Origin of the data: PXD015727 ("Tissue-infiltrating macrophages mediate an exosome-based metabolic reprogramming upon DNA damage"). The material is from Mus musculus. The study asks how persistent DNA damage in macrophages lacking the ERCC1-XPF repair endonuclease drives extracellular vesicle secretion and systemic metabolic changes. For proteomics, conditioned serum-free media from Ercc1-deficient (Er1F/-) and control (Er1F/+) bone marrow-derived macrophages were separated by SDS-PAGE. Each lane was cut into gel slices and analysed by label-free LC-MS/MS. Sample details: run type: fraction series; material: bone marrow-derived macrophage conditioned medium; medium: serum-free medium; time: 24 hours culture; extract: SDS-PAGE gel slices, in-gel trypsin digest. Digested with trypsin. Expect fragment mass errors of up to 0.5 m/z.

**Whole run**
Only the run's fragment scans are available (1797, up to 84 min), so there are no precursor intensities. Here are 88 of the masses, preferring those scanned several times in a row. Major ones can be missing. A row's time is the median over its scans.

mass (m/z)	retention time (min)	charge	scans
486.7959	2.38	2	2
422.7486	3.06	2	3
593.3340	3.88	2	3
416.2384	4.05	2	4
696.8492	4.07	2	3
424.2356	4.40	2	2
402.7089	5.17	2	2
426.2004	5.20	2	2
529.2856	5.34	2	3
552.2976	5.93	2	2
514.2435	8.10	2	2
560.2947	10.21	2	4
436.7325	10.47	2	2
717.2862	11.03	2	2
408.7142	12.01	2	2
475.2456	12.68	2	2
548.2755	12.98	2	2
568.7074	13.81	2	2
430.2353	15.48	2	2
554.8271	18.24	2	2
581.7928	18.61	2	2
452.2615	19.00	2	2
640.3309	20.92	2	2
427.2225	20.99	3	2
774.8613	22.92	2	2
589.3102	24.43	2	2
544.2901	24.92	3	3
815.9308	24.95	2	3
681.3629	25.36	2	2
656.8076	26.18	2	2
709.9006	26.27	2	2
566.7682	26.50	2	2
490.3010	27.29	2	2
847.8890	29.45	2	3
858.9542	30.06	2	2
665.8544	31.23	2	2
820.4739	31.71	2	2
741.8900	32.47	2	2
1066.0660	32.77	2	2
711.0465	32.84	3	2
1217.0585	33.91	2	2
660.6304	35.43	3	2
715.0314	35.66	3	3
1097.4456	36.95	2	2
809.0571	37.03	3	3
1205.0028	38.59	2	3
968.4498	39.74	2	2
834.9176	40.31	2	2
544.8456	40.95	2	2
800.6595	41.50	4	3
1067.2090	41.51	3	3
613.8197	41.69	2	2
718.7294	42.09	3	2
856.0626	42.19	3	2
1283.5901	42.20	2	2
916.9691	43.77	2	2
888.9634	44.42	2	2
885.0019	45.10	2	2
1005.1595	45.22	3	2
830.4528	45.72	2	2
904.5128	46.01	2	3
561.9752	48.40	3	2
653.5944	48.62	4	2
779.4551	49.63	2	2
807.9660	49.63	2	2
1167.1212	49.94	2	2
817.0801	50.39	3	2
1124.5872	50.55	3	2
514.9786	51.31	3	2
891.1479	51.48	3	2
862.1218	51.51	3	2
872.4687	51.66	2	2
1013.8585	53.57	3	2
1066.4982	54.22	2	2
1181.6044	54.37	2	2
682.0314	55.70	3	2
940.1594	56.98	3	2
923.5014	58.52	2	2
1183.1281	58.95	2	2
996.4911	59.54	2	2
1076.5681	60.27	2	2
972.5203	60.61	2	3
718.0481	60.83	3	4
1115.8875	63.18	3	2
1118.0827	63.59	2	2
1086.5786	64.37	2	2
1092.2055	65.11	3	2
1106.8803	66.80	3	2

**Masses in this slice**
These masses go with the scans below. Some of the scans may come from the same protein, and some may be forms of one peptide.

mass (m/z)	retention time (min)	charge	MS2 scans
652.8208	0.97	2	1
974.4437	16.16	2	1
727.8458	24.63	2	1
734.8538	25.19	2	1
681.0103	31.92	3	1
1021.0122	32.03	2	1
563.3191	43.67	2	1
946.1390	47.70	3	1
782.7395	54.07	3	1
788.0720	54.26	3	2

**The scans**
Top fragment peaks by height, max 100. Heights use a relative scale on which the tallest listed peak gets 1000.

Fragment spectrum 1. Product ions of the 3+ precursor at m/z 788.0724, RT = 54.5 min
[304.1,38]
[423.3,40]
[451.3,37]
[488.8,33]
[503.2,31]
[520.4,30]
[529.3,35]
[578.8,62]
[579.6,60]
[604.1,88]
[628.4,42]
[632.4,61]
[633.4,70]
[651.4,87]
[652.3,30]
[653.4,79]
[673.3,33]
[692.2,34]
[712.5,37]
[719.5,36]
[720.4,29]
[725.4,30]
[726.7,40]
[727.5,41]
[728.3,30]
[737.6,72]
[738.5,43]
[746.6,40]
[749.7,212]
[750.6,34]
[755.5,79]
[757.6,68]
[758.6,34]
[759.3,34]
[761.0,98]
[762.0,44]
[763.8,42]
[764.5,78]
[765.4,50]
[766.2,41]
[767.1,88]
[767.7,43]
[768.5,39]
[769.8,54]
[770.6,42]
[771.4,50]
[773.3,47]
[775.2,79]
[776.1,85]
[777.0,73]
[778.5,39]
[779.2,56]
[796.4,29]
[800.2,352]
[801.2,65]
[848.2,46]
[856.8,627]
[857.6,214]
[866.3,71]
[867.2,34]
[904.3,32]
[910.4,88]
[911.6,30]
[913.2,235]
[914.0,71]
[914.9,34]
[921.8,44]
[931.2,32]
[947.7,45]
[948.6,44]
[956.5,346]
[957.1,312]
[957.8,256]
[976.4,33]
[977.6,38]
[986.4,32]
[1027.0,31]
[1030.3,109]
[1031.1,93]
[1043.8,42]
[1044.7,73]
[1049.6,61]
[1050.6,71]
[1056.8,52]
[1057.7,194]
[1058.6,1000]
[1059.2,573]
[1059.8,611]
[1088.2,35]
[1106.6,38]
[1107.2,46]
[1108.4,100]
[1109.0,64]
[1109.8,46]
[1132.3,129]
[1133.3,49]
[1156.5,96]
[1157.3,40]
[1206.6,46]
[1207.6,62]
Ion assignments:
* 632.4 = y5
* 910.4 = y7
* 1057.7 = y8
* 1156.5 = y9
* 749.7 = y12²⁺
* 800.2 = y13²⁺
* 856.8 = y14²⁺
* 913.2 = y15²⁺
* 956.5 = y16²⁺
* 1030.3 = y17²⁺
* 1058.6 = y18²⁺
* 1132.3 = y19²⁺
* 304.1 = b3
* 451.3 = b4
* 651.4 = b6
* 764.5 = b7
* 604.1 = b11²⁺
* 1108.4 = b19²⁺
* 652.3 = b6 iso1
* 765.4 = b7 iso1
* 911.6 = y7 iso1
Top candidate: VFGFSLITNKVVM(ox)DYENLEK (confident)

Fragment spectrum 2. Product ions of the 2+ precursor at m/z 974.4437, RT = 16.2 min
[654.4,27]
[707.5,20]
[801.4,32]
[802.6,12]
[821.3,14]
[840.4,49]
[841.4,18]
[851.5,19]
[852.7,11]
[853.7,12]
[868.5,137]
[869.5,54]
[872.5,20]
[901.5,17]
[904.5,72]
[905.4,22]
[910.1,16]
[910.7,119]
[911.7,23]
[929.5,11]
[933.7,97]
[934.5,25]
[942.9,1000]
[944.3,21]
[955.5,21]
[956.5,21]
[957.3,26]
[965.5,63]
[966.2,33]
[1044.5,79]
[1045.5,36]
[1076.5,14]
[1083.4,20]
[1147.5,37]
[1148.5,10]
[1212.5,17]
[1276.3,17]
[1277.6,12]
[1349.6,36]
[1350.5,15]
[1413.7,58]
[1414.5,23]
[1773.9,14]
Ion assignments:
* 904.5 = y8
* 1147.5 = y11
* 1413.7 = y13
* 801.4 = b7
* 872.5 = b8
* 929.5 = b9
* 1044.5 = b10
* 1773.9 = b17
* 654.4 = b6-H2O
* 965.5 = precursor-H2O²⁺
* 802.6 = b7 iso1
* 905.4 = y8 iso1
* 1045.5 = b10 iso1
* 1148.5 = y11 iso1
* 1414.5 = y13 iso1
Top candidate: SGVYKHEAGDM(ox)M(ox)GGHAIR (probable)

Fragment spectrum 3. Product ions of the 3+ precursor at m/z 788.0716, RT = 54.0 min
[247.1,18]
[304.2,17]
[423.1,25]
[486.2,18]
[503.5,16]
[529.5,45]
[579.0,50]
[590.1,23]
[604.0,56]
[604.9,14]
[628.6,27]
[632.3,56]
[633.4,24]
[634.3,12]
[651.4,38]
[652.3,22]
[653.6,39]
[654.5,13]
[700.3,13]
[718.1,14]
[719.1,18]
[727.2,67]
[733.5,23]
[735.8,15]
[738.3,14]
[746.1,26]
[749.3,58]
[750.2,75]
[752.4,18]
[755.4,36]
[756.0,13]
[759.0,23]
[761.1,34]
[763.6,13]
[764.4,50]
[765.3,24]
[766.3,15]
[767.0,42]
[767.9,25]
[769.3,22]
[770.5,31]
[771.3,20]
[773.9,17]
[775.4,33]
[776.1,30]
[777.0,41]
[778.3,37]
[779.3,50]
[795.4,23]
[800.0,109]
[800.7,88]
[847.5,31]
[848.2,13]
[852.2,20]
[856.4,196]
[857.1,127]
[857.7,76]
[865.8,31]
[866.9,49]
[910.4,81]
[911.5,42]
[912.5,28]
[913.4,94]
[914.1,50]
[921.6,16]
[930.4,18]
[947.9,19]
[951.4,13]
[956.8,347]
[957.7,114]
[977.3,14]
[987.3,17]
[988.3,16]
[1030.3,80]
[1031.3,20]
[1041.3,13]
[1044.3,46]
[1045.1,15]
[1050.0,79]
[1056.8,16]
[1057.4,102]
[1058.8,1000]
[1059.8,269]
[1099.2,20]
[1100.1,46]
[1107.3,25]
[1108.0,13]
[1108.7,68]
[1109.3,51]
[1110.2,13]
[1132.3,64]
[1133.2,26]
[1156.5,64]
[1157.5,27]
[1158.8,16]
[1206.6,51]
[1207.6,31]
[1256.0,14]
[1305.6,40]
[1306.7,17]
The same precursor as scan 1. Recurring here: scan 1's y7, y8, y9, y13²⁺, y14²⁺, y15²⁺, y16²⁺ and y18²⁺.
Ion assignments:
* 632.3 = y5
* 795.4 = y6
* 910.4 = y7
* 1057.4 = y8
* 1156.5 = y9
* 800.0 = y13²⁺
* 856.4 = y14²⁺
* 913.4 = y15²⁺
* 956.8 = y16²⁺
* 1058.8 = y18²⁺
* 651.4 = b6
* 764.4 = b7
* 1206.6 = b11
* 604.0 = b11²⁺
* 857.1 = b15-H2O²⁺
* 652.3 = b6 iso1
* 765.3 = b7 iso1
* 911.5 = y7 iso1
* 1157.5 = y9 iso1
* 1207.6 = b11 iso1
Top candidate: VFGFSLITNKVVM(ox)DYENLEK (confident)

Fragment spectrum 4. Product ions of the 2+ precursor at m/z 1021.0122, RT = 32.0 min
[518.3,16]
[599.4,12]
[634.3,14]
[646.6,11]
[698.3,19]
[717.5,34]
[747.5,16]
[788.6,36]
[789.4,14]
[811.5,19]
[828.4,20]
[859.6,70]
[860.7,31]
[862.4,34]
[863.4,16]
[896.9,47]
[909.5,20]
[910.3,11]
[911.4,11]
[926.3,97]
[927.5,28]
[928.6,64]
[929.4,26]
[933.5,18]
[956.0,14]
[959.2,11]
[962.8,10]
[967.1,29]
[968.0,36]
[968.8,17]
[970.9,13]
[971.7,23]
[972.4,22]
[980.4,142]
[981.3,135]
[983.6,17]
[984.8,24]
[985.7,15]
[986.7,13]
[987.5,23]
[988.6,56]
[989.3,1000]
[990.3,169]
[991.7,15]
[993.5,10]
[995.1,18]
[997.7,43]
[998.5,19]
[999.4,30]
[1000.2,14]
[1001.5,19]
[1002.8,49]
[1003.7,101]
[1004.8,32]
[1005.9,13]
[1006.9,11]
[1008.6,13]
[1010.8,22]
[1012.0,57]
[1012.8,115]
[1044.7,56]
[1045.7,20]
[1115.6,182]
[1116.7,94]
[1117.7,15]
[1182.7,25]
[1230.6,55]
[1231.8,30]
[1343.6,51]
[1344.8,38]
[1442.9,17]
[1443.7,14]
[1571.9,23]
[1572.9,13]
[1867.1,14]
Ion assignments:
* 717.5 = y6
* 788.6 = y7
* 859.6 = y8
* 987.5 = y9
* 1044.7 = y10
* 1115.6 = y11
* 1230.6 = y12
* 1343.6 = y13
* 1571.9 = y15
* 928.6 = y17²⁺
* 926.3 = b8
* 997.7 = b9
* 1182.7 = b11
* 909.5 = b8-NH3
* 980.4 = b9-NH3
* 1012.0 = precursor-H2O²⁺
* 860.7 = y8 iso1
* 927.5 = b8 iso1
* 998.5 = b9 iso1
* 1045.7 = y10 iso1
* 1116.7 = y11 iso1
* 1344.8 = y13 iso1
* 1572.9 = y15 iso1
Top candidate: ANHM(ox)EVLDAGKAAAQTLER (confident)

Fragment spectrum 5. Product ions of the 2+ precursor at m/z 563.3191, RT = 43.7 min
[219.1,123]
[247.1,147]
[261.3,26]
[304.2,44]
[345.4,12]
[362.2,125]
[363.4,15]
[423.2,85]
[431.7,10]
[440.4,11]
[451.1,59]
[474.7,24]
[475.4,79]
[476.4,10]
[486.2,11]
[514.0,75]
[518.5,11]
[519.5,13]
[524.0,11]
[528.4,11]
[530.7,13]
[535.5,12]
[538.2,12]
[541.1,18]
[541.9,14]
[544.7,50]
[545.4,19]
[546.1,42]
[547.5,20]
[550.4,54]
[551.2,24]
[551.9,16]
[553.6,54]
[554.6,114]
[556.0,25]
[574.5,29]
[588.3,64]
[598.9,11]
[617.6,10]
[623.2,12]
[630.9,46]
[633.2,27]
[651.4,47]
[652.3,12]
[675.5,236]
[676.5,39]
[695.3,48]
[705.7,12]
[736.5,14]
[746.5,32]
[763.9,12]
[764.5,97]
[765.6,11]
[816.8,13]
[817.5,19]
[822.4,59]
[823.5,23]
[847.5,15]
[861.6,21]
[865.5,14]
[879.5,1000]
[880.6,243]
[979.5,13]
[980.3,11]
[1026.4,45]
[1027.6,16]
Compared with scan 1, this peptide measures about 1236.57 Da lighter. Shared peaks include scan 1's b3, b4, b6 and b7. Shifted by that mass, divided by the ion's charge: scan 1's y19²⁺ to 514.0 (y9²⁺ here).
Ion assignments:
* 261.3 = y2
* 362.2 = y3
* 475.4 = y4
* 588.3 = y5
* 675.5 = y6
* 822.4 = y7
* 879.5 = y8
* 1026.4 = y9
* 514.0 = y9²⁺
* 247.1 = b2
* 304.2 = b3
* 451.1 = b4
* 651.4 = b6
* 764.5 = b7
* 861.6 = y8-H2O
* 746.5 = b7-H2O
* 219.1 = a2
* 423.2 = a4
* 554.6 = precursor-H2O²⁺
* 363.4 = y3 iso1
* 476.4 = y4 iso1
* 652.3 = b6 iso1
* 676.5 = y6 iso1
* 765.6 = b7 iso1
* 823.5 = y7 iso1
* 880.6 = y8 iso1
* 1027.6 = y9 iso1
Top candidate: VFGFSLITNK (confident)

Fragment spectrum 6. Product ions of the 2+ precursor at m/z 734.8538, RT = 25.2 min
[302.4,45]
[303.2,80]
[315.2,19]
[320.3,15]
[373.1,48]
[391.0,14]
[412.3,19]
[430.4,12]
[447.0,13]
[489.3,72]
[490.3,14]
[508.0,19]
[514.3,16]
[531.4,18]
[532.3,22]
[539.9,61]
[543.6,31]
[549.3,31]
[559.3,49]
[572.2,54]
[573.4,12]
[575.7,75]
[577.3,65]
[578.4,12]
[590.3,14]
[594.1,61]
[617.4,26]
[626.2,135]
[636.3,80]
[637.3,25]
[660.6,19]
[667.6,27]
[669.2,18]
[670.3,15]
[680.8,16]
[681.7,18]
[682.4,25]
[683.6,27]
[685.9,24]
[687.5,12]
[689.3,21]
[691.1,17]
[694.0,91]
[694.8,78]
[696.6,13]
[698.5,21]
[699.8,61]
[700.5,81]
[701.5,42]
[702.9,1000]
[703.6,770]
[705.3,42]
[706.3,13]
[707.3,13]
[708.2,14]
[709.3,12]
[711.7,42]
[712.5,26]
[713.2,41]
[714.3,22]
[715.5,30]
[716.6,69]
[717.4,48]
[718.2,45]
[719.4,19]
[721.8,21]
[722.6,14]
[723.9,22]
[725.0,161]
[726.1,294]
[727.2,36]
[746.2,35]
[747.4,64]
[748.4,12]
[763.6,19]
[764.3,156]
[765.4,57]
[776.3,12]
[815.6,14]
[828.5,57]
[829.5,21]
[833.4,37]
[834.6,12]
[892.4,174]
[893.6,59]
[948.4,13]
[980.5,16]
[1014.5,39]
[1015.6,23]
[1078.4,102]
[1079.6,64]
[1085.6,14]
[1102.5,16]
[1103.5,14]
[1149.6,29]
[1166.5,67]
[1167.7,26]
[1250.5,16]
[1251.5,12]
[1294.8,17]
Ion assignments:
* 303.2 = y2
* 489.3 = y4
* 636.3 = y5
* 764.3 = y6
* 892.4 = y7
* 1078.4 = y8
* 539.9 = y8²⁺
* 626.2 = y10²⁺
* 577.3 = b5
* 705.3 = b6
* 833.4 = b7
* 1166.5 = b10
* 746.2 = y6-H2O
* 747.4 = y6-NH3
* 559.3 = b5-H2O
* 549.3 = a5
* 726.1 = precursor-H2O²⁺
* 490.3 = y4 iso1
* 578.4 = b5 iso1
* 637.3 = y5 iso1
* 706.3 = b6 iso1
* 748.4 = y6-NH3 iso1
* 765.4 = y6 iso1
* 834.6 = b7 iso1
* 893.6 = y7 iso1
* 1079.6 = y8 iso1
* 1167.7 = b10 iso1
Top candidate: AFTAWKQM(ox)GEQR (confident)

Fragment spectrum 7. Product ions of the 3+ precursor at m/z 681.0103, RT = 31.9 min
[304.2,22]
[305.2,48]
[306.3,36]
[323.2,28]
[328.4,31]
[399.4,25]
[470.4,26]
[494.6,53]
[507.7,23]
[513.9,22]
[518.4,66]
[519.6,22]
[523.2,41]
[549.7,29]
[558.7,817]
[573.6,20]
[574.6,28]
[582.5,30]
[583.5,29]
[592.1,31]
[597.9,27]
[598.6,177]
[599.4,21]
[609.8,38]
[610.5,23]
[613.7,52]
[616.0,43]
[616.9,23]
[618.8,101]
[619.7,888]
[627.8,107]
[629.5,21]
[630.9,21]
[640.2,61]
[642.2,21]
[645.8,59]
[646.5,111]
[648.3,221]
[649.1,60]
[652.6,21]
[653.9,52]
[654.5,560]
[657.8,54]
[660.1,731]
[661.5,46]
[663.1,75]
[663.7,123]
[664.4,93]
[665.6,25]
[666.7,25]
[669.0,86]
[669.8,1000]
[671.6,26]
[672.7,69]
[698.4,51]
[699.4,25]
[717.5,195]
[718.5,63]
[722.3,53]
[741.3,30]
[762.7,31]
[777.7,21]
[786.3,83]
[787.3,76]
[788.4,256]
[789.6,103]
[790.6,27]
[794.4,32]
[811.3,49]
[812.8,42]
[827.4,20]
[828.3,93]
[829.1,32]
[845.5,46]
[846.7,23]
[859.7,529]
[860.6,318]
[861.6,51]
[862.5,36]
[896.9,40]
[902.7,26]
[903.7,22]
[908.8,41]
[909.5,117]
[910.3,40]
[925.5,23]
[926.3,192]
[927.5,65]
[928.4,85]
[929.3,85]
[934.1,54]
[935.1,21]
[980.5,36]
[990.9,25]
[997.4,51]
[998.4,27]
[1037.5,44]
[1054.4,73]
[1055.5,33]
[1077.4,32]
The same neutral mass as scan 4, in a different charge state and at about the same time. The peaks in common include scan 4's b8, y6, y7, y8 and y17²⁺.
Ion assignments:
* 304.2 = y2
* 518.4 = y4
* 646.5 = y5
* 717.5 = y6
* 788.4 = y7
* 859.7 = y8
* 558.7 = y11²⁺
* 928.4 = y17²⁺
* 619.7 = y17³⁺
* 323.2 = b3
* 926.3 = b8
* 663.7 = y13-H2O²⁺
* 909.5 = b8-NH3
* 718.5 = y6 iso1
* 789.6 = y7 iso1
* 860.6 = y8 iso1
* 927.5 = b8 iso1
Top candidate: ANHM(ox)EVLDAGKAAAQTLER (confident)

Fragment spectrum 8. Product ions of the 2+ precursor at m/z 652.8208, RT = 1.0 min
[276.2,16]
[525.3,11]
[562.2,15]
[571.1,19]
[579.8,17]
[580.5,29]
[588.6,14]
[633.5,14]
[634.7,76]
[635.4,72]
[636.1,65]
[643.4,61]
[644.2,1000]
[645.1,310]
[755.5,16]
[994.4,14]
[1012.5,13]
Ion assignments:
* 276.2 = y2
* 643.4 = b5
* 644.2 = precursor-H2O²⁺
Top candidate: QQEKEEKEEK (probable)

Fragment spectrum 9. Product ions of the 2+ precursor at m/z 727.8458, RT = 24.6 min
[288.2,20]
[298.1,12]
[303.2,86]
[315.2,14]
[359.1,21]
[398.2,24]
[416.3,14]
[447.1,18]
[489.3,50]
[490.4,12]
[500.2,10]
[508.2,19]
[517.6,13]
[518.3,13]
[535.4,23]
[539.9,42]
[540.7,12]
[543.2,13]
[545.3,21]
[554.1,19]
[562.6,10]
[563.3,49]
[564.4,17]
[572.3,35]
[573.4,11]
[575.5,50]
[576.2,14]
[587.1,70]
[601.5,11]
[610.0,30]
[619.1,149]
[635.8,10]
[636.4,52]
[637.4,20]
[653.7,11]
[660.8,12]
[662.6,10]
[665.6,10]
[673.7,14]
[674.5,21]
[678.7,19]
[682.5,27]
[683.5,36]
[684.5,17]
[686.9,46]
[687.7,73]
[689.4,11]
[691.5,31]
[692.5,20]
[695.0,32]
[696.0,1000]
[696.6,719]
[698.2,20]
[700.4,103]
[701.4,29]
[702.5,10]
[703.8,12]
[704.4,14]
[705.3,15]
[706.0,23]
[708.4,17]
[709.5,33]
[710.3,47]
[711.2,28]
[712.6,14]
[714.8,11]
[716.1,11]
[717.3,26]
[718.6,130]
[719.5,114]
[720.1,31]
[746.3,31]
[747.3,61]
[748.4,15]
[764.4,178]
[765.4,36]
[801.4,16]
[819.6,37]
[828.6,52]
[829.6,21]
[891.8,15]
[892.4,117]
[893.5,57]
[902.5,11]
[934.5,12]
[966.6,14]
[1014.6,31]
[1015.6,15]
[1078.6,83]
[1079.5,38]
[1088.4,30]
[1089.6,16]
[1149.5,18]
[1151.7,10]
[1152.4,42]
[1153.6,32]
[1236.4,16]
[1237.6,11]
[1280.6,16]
Ion assignments:
* 303.2 = y2
* 489.3 = y4
* 636.4 = y5
* 764.4 = y6
* 892.4 = y7
* 1078.6 = y8
* 539.9 = y8²⁺
* 575.5 = y9²⁺
* 563.3 = b5
* 691.5 = b6
* 819.6 = b7
* 1152.4 = b10
* 746.3 = y6-H2O
* 747.3 = y6-NH3
* 359.1 = b4-H2O
* 545.3 = b5-H2O
* 535.4 = a5
* 619.1 = y10²⁺ or y5-NH3
* 718.6 = precursor-H2O²⁺
* 490.4 = y4 iso1
* 564.4 = b5 iso1
* 637.4 = y5 iso1
* 748.4 = y6-NH3 iso1
* 765.4 = y6 iso1
* 893.5 = y7 iso1
* 1079.5 = y8 iso1
* 1153.6 = b10 iso1
Top candidate: AFSAWKQM(ox)GEQR (confident)

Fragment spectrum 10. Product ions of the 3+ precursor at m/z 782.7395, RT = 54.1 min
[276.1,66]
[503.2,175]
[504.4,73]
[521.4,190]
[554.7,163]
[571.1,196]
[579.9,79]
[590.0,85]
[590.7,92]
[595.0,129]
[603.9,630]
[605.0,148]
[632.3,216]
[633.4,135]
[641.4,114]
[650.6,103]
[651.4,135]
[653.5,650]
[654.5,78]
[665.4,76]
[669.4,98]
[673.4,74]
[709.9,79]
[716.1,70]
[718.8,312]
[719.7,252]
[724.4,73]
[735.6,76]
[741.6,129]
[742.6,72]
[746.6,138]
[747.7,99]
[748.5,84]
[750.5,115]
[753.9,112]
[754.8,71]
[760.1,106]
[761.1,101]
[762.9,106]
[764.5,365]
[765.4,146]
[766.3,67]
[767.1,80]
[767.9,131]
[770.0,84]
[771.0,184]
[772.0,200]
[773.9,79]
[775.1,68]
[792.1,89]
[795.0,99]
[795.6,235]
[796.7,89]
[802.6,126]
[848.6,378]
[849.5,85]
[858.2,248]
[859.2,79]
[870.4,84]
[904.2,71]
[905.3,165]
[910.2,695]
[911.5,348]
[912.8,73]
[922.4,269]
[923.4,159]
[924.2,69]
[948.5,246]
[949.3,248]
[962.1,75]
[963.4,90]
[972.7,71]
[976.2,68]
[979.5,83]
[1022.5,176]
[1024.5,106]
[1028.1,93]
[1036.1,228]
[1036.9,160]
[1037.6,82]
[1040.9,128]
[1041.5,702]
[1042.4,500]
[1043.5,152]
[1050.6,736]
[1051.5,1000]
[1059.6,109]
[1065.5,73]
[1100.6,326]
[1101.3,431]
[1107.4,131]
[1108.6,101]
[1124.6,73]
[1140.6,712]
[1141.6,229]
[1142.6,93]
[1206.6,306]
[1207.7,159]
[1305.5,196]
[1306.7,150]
Against scan 3, the neutral mass is about 16.00 Da lighter. Shared peaks include that scan's b6, b7, b11, y5 and y7. Shifted by that mass, divided by the ion's charge: scan 3's y8 to 1041.5, y9 to 1140.6, y13²⁺ to 792.1, y14²⁺ to 848.6, y15²⁺ to 905.3.
Ion assignments:
* 503.2 = y4
* 632.3 = y5
* 910.2 = y7
* 1041.5 = y8
* 1140.6 = y9
* 741.6 = y12²⁺
* 792.1 = y13²⁺
* 848.6 = y14²⁺
* 905.3 = y15²⁺
* 948.5 = y16²⁺
* 1050.6 = y18²⁺
* 651.4 = b6
* 764.5 = b7
* 554.7 = b10²⁺
* 1206.6 = b11
* 653.5 = b12²⁺
* 718.8 = b13²⁺
* 858.2 = b15²⁺
* 922.4 = b16²⁺
* 1036.1 = b18²⁺
* 1100.6 = b19²⁺
* 1024.5 = y8-NH3
* 595.0 = b11-H2O²⁺
* 709.9 = b13-H2O²⁺
* 603.9 = b11²⁺ or y15³⁺
* 979.5 = b9 or b17²⁺
* 504.4 = y4 iso1
* 765.4 = b7 iso1
* 1042.4 = y8 iso1
* 1141.6 = y9 iso1
* 1207.7 = b11 iso1
Top candidate: VFGFSLITNKVVMDYENLEK (confident)

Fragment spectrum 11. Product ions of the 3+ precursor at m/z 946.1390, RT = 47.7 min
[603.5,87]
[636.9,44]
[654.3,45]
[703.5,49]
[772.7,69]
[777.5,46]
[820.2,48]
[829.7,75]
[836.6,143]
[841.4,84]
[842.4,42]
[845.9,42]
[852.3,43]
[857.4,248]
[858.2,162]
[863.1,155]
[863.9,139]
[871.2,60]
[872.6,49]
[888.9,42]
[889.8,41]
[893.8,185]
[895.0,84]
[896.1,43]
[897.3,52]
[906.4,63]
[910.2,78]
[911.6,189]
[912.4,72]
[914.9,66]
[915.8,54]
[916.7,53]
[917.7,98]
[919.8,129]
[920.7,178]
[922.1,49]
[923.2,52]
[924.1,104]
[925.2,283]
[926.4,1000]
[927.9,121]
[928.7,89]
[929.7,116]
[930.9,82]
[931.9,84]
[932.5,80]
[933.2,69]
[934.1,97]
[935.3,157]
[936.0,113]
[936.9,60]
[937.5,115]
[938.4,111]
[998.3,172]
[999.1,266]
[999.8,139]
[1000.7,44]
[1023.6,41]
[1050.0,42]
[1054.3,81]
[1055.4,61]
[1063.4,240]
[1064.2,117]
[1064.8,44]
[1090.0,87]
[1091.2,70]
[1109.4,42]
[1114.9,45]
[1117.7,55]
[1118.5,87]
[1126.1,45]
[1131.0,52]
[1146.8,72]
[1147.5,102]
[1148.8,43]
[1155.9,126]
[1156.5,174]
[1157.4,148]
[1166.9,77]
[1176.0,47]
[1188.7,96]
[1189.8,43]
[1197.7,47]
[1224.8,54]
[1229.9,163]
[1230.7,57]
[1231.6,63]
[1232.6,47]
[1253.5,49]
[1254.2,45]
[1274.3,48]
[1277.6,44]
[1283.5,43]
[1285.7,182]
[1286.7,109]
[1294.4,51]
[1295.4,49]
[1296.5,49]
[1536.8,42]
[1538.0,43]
Ion assignments:
* 603.5 = y5
* 893.8 = y16²⁺
* 1063.4 = y19²⁺
* 1156.5 = y20²⁺
* 1229.9 = y21²⁺
* 863.1 = y22³⁺
* 841.4 = b6
* 842.4 = b6 iso1
Top candidate: SYQM(ox)WEPLELTSGKDQPQVPAIFR (probable)

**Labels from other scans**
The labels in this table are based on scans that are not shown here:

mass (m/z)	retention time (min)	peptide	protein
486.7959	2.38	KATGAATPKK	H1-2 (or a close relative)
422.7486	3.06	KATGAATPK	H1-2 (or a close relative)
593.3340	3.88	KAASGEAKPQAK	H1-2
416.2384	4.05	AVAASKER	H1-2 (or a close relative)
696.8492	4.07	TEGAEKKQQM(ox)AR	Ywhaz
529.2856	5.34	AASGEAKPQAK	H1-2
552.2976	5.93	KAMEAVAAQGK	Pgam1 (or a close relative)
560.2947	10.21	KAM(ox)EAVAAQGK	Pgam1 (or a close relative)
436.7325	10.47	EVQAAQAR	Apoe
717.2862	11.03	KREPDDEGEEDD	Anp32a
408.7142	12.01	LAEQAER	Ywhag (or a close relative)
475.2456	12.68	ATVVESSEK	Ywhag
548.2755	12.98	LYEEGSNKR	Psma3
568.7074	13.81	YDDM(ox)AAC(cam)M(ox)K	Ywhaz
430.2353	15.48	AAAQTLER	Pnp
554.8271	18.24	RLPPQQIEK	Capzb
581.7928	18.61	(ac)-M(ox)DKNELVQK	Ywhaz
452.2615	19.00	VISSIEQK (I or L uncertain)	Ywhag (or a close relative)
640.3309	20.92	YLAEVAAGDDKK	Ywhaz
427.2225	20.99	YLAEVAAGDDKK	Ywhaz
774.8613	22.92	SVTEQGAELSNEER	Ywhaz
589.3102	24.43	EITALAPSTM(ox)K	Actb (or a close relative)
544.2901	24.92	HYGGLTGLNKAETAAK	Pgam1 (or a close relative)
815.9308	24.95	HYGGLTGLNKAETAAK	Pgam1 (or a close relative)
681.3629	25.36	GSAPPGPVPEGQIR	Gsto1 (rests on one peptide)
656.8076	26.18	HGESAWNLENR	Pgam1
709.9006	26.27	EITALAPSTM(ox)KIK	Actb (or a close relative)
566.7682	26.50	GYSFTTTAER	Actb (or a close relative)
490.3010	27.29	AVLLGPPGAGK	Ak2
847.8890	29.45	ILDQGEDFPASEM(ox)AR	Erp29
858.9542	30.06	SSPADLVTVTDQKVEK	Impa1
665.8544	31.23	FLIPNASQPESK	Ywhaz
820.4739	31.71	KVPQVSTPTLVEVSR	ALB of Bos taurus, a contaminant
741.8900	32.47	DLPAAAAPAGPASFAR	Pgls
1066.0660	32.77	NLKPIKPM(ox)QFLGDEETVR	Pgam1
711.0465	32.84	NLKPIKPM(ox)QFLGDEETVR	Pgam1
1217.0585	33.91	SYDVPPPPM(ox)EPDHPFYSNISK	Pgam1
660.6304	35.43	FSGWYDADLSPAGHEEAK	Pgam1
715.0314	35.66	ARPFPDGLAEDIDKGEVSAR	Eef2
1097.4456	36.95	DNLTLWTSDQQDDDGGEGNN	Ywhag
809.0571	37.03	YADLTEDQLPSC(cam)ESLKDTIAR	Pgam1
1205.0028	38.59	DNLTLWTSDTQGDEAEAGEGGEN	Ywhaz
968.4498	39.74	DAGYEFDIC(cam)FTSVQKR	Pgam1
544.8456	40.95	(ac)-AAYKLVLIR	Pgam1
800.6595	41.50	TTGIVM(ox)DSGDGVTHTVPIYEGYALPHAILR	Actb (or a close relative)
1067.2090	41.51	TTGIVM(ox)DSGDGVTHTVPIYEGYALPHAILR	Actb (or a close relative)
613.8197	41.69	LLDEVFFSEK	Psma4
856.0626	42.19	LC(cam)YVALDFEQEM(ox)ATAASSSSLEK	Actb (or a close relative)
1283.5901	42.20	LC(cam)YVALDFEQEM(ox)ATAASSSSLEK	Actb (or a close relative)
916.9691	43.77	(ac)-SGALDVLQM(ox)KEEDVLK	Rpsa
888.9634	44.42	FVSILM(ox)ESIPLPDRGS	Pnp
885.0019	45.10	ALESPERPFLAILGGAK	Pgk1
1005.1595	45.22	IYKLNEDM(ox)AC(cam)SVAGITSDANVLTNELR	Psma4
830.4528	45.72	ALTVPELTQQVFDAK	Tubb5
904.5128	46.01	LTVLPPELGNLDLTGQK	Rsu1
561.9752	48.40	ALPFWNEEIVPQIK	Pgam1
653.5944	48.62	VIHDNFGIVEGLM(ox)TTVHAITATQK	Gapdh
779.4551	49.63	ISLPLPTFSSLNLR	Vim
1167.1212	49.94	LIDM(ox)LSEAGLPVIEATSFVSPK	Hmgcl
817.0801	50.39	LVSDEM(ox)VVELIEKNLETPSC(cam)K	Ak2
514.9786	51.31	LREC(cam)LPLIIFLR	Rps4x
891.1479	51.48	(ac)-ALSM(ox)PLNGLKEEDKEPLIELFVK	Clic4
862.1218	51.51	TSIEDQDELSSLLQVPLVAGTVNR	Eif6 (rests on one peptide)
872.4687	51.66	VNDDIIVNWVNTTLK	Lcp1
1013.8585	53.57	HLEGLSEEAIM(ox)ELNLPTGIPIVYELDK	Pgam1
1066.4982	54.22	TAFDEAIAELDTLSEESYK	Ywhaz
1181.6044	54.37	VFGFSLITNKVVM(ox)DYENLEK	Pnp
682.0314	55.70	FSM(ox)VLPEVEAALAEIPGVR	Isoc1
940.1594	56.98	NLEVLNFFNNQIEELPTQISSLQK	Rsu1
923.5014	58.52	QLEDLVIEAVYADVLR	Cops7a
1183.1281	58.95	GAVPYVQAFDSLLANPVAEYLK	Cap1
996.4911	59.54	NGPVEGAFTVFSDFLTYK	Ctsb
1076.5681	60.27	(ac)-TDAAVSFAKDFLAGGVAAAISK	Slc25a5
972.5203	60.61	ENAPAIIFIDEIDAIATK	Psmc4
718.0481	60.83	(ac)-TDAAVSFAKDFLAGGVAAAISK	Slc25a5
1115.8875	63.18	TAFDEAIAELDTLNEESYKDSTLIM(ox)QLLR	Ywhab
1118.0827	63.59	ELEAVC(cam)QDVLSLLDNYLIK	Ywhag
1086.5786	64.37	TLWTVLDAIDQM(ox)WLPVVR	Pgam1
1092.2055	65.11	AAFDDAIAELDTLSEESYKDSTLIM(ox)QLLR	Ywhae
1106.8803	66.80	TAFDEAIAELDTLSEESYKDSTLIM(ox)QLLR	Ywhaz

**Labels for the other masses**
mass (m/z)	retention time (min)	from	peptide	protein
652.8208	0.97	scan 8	QQEKEEKEEK	Psme1
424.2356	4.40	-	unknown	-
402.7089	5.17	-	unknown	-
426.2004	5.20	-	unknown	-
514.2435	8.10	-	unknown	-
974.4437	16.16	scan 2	SGVYKHEAGDM(ox)M(ox)GGHAIR	Ctsb
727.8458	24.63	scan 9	AFSAWKQM(ox)GEQR	a variant or close relative of Pnp
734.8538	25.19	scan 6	AFTAWKQM(ox)GEQR	Pnp
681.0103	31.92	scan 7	ANHM(ox)EVLDAGKAAAQTLER	Pnp
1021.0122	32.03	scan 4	ANHM(ox)EVLDAGKAAAQTLER	Pnp
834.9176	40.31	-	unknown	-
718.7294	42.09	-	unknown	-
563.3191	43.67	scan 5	VFGFSLITNK	Pnp
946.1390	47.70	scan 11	SYQM(ox)WEPLELTSGKDQPQVPAIFR	Nat2
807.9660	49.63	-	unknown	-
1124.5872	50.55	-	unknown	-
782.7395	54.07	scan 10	VFGFSLITNKVVMDYENLEK	Pnp
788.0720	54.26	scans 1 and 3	VFGFSLITNKVVM(ox)DYENLEK	Pnp

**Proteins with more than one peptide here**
- Scans 1, 3, 4, 5, 6, 7, 9 and 10: 5 peptides of Purine nucleoside phosphorylase (Pnp, P23492) or of its close relatives.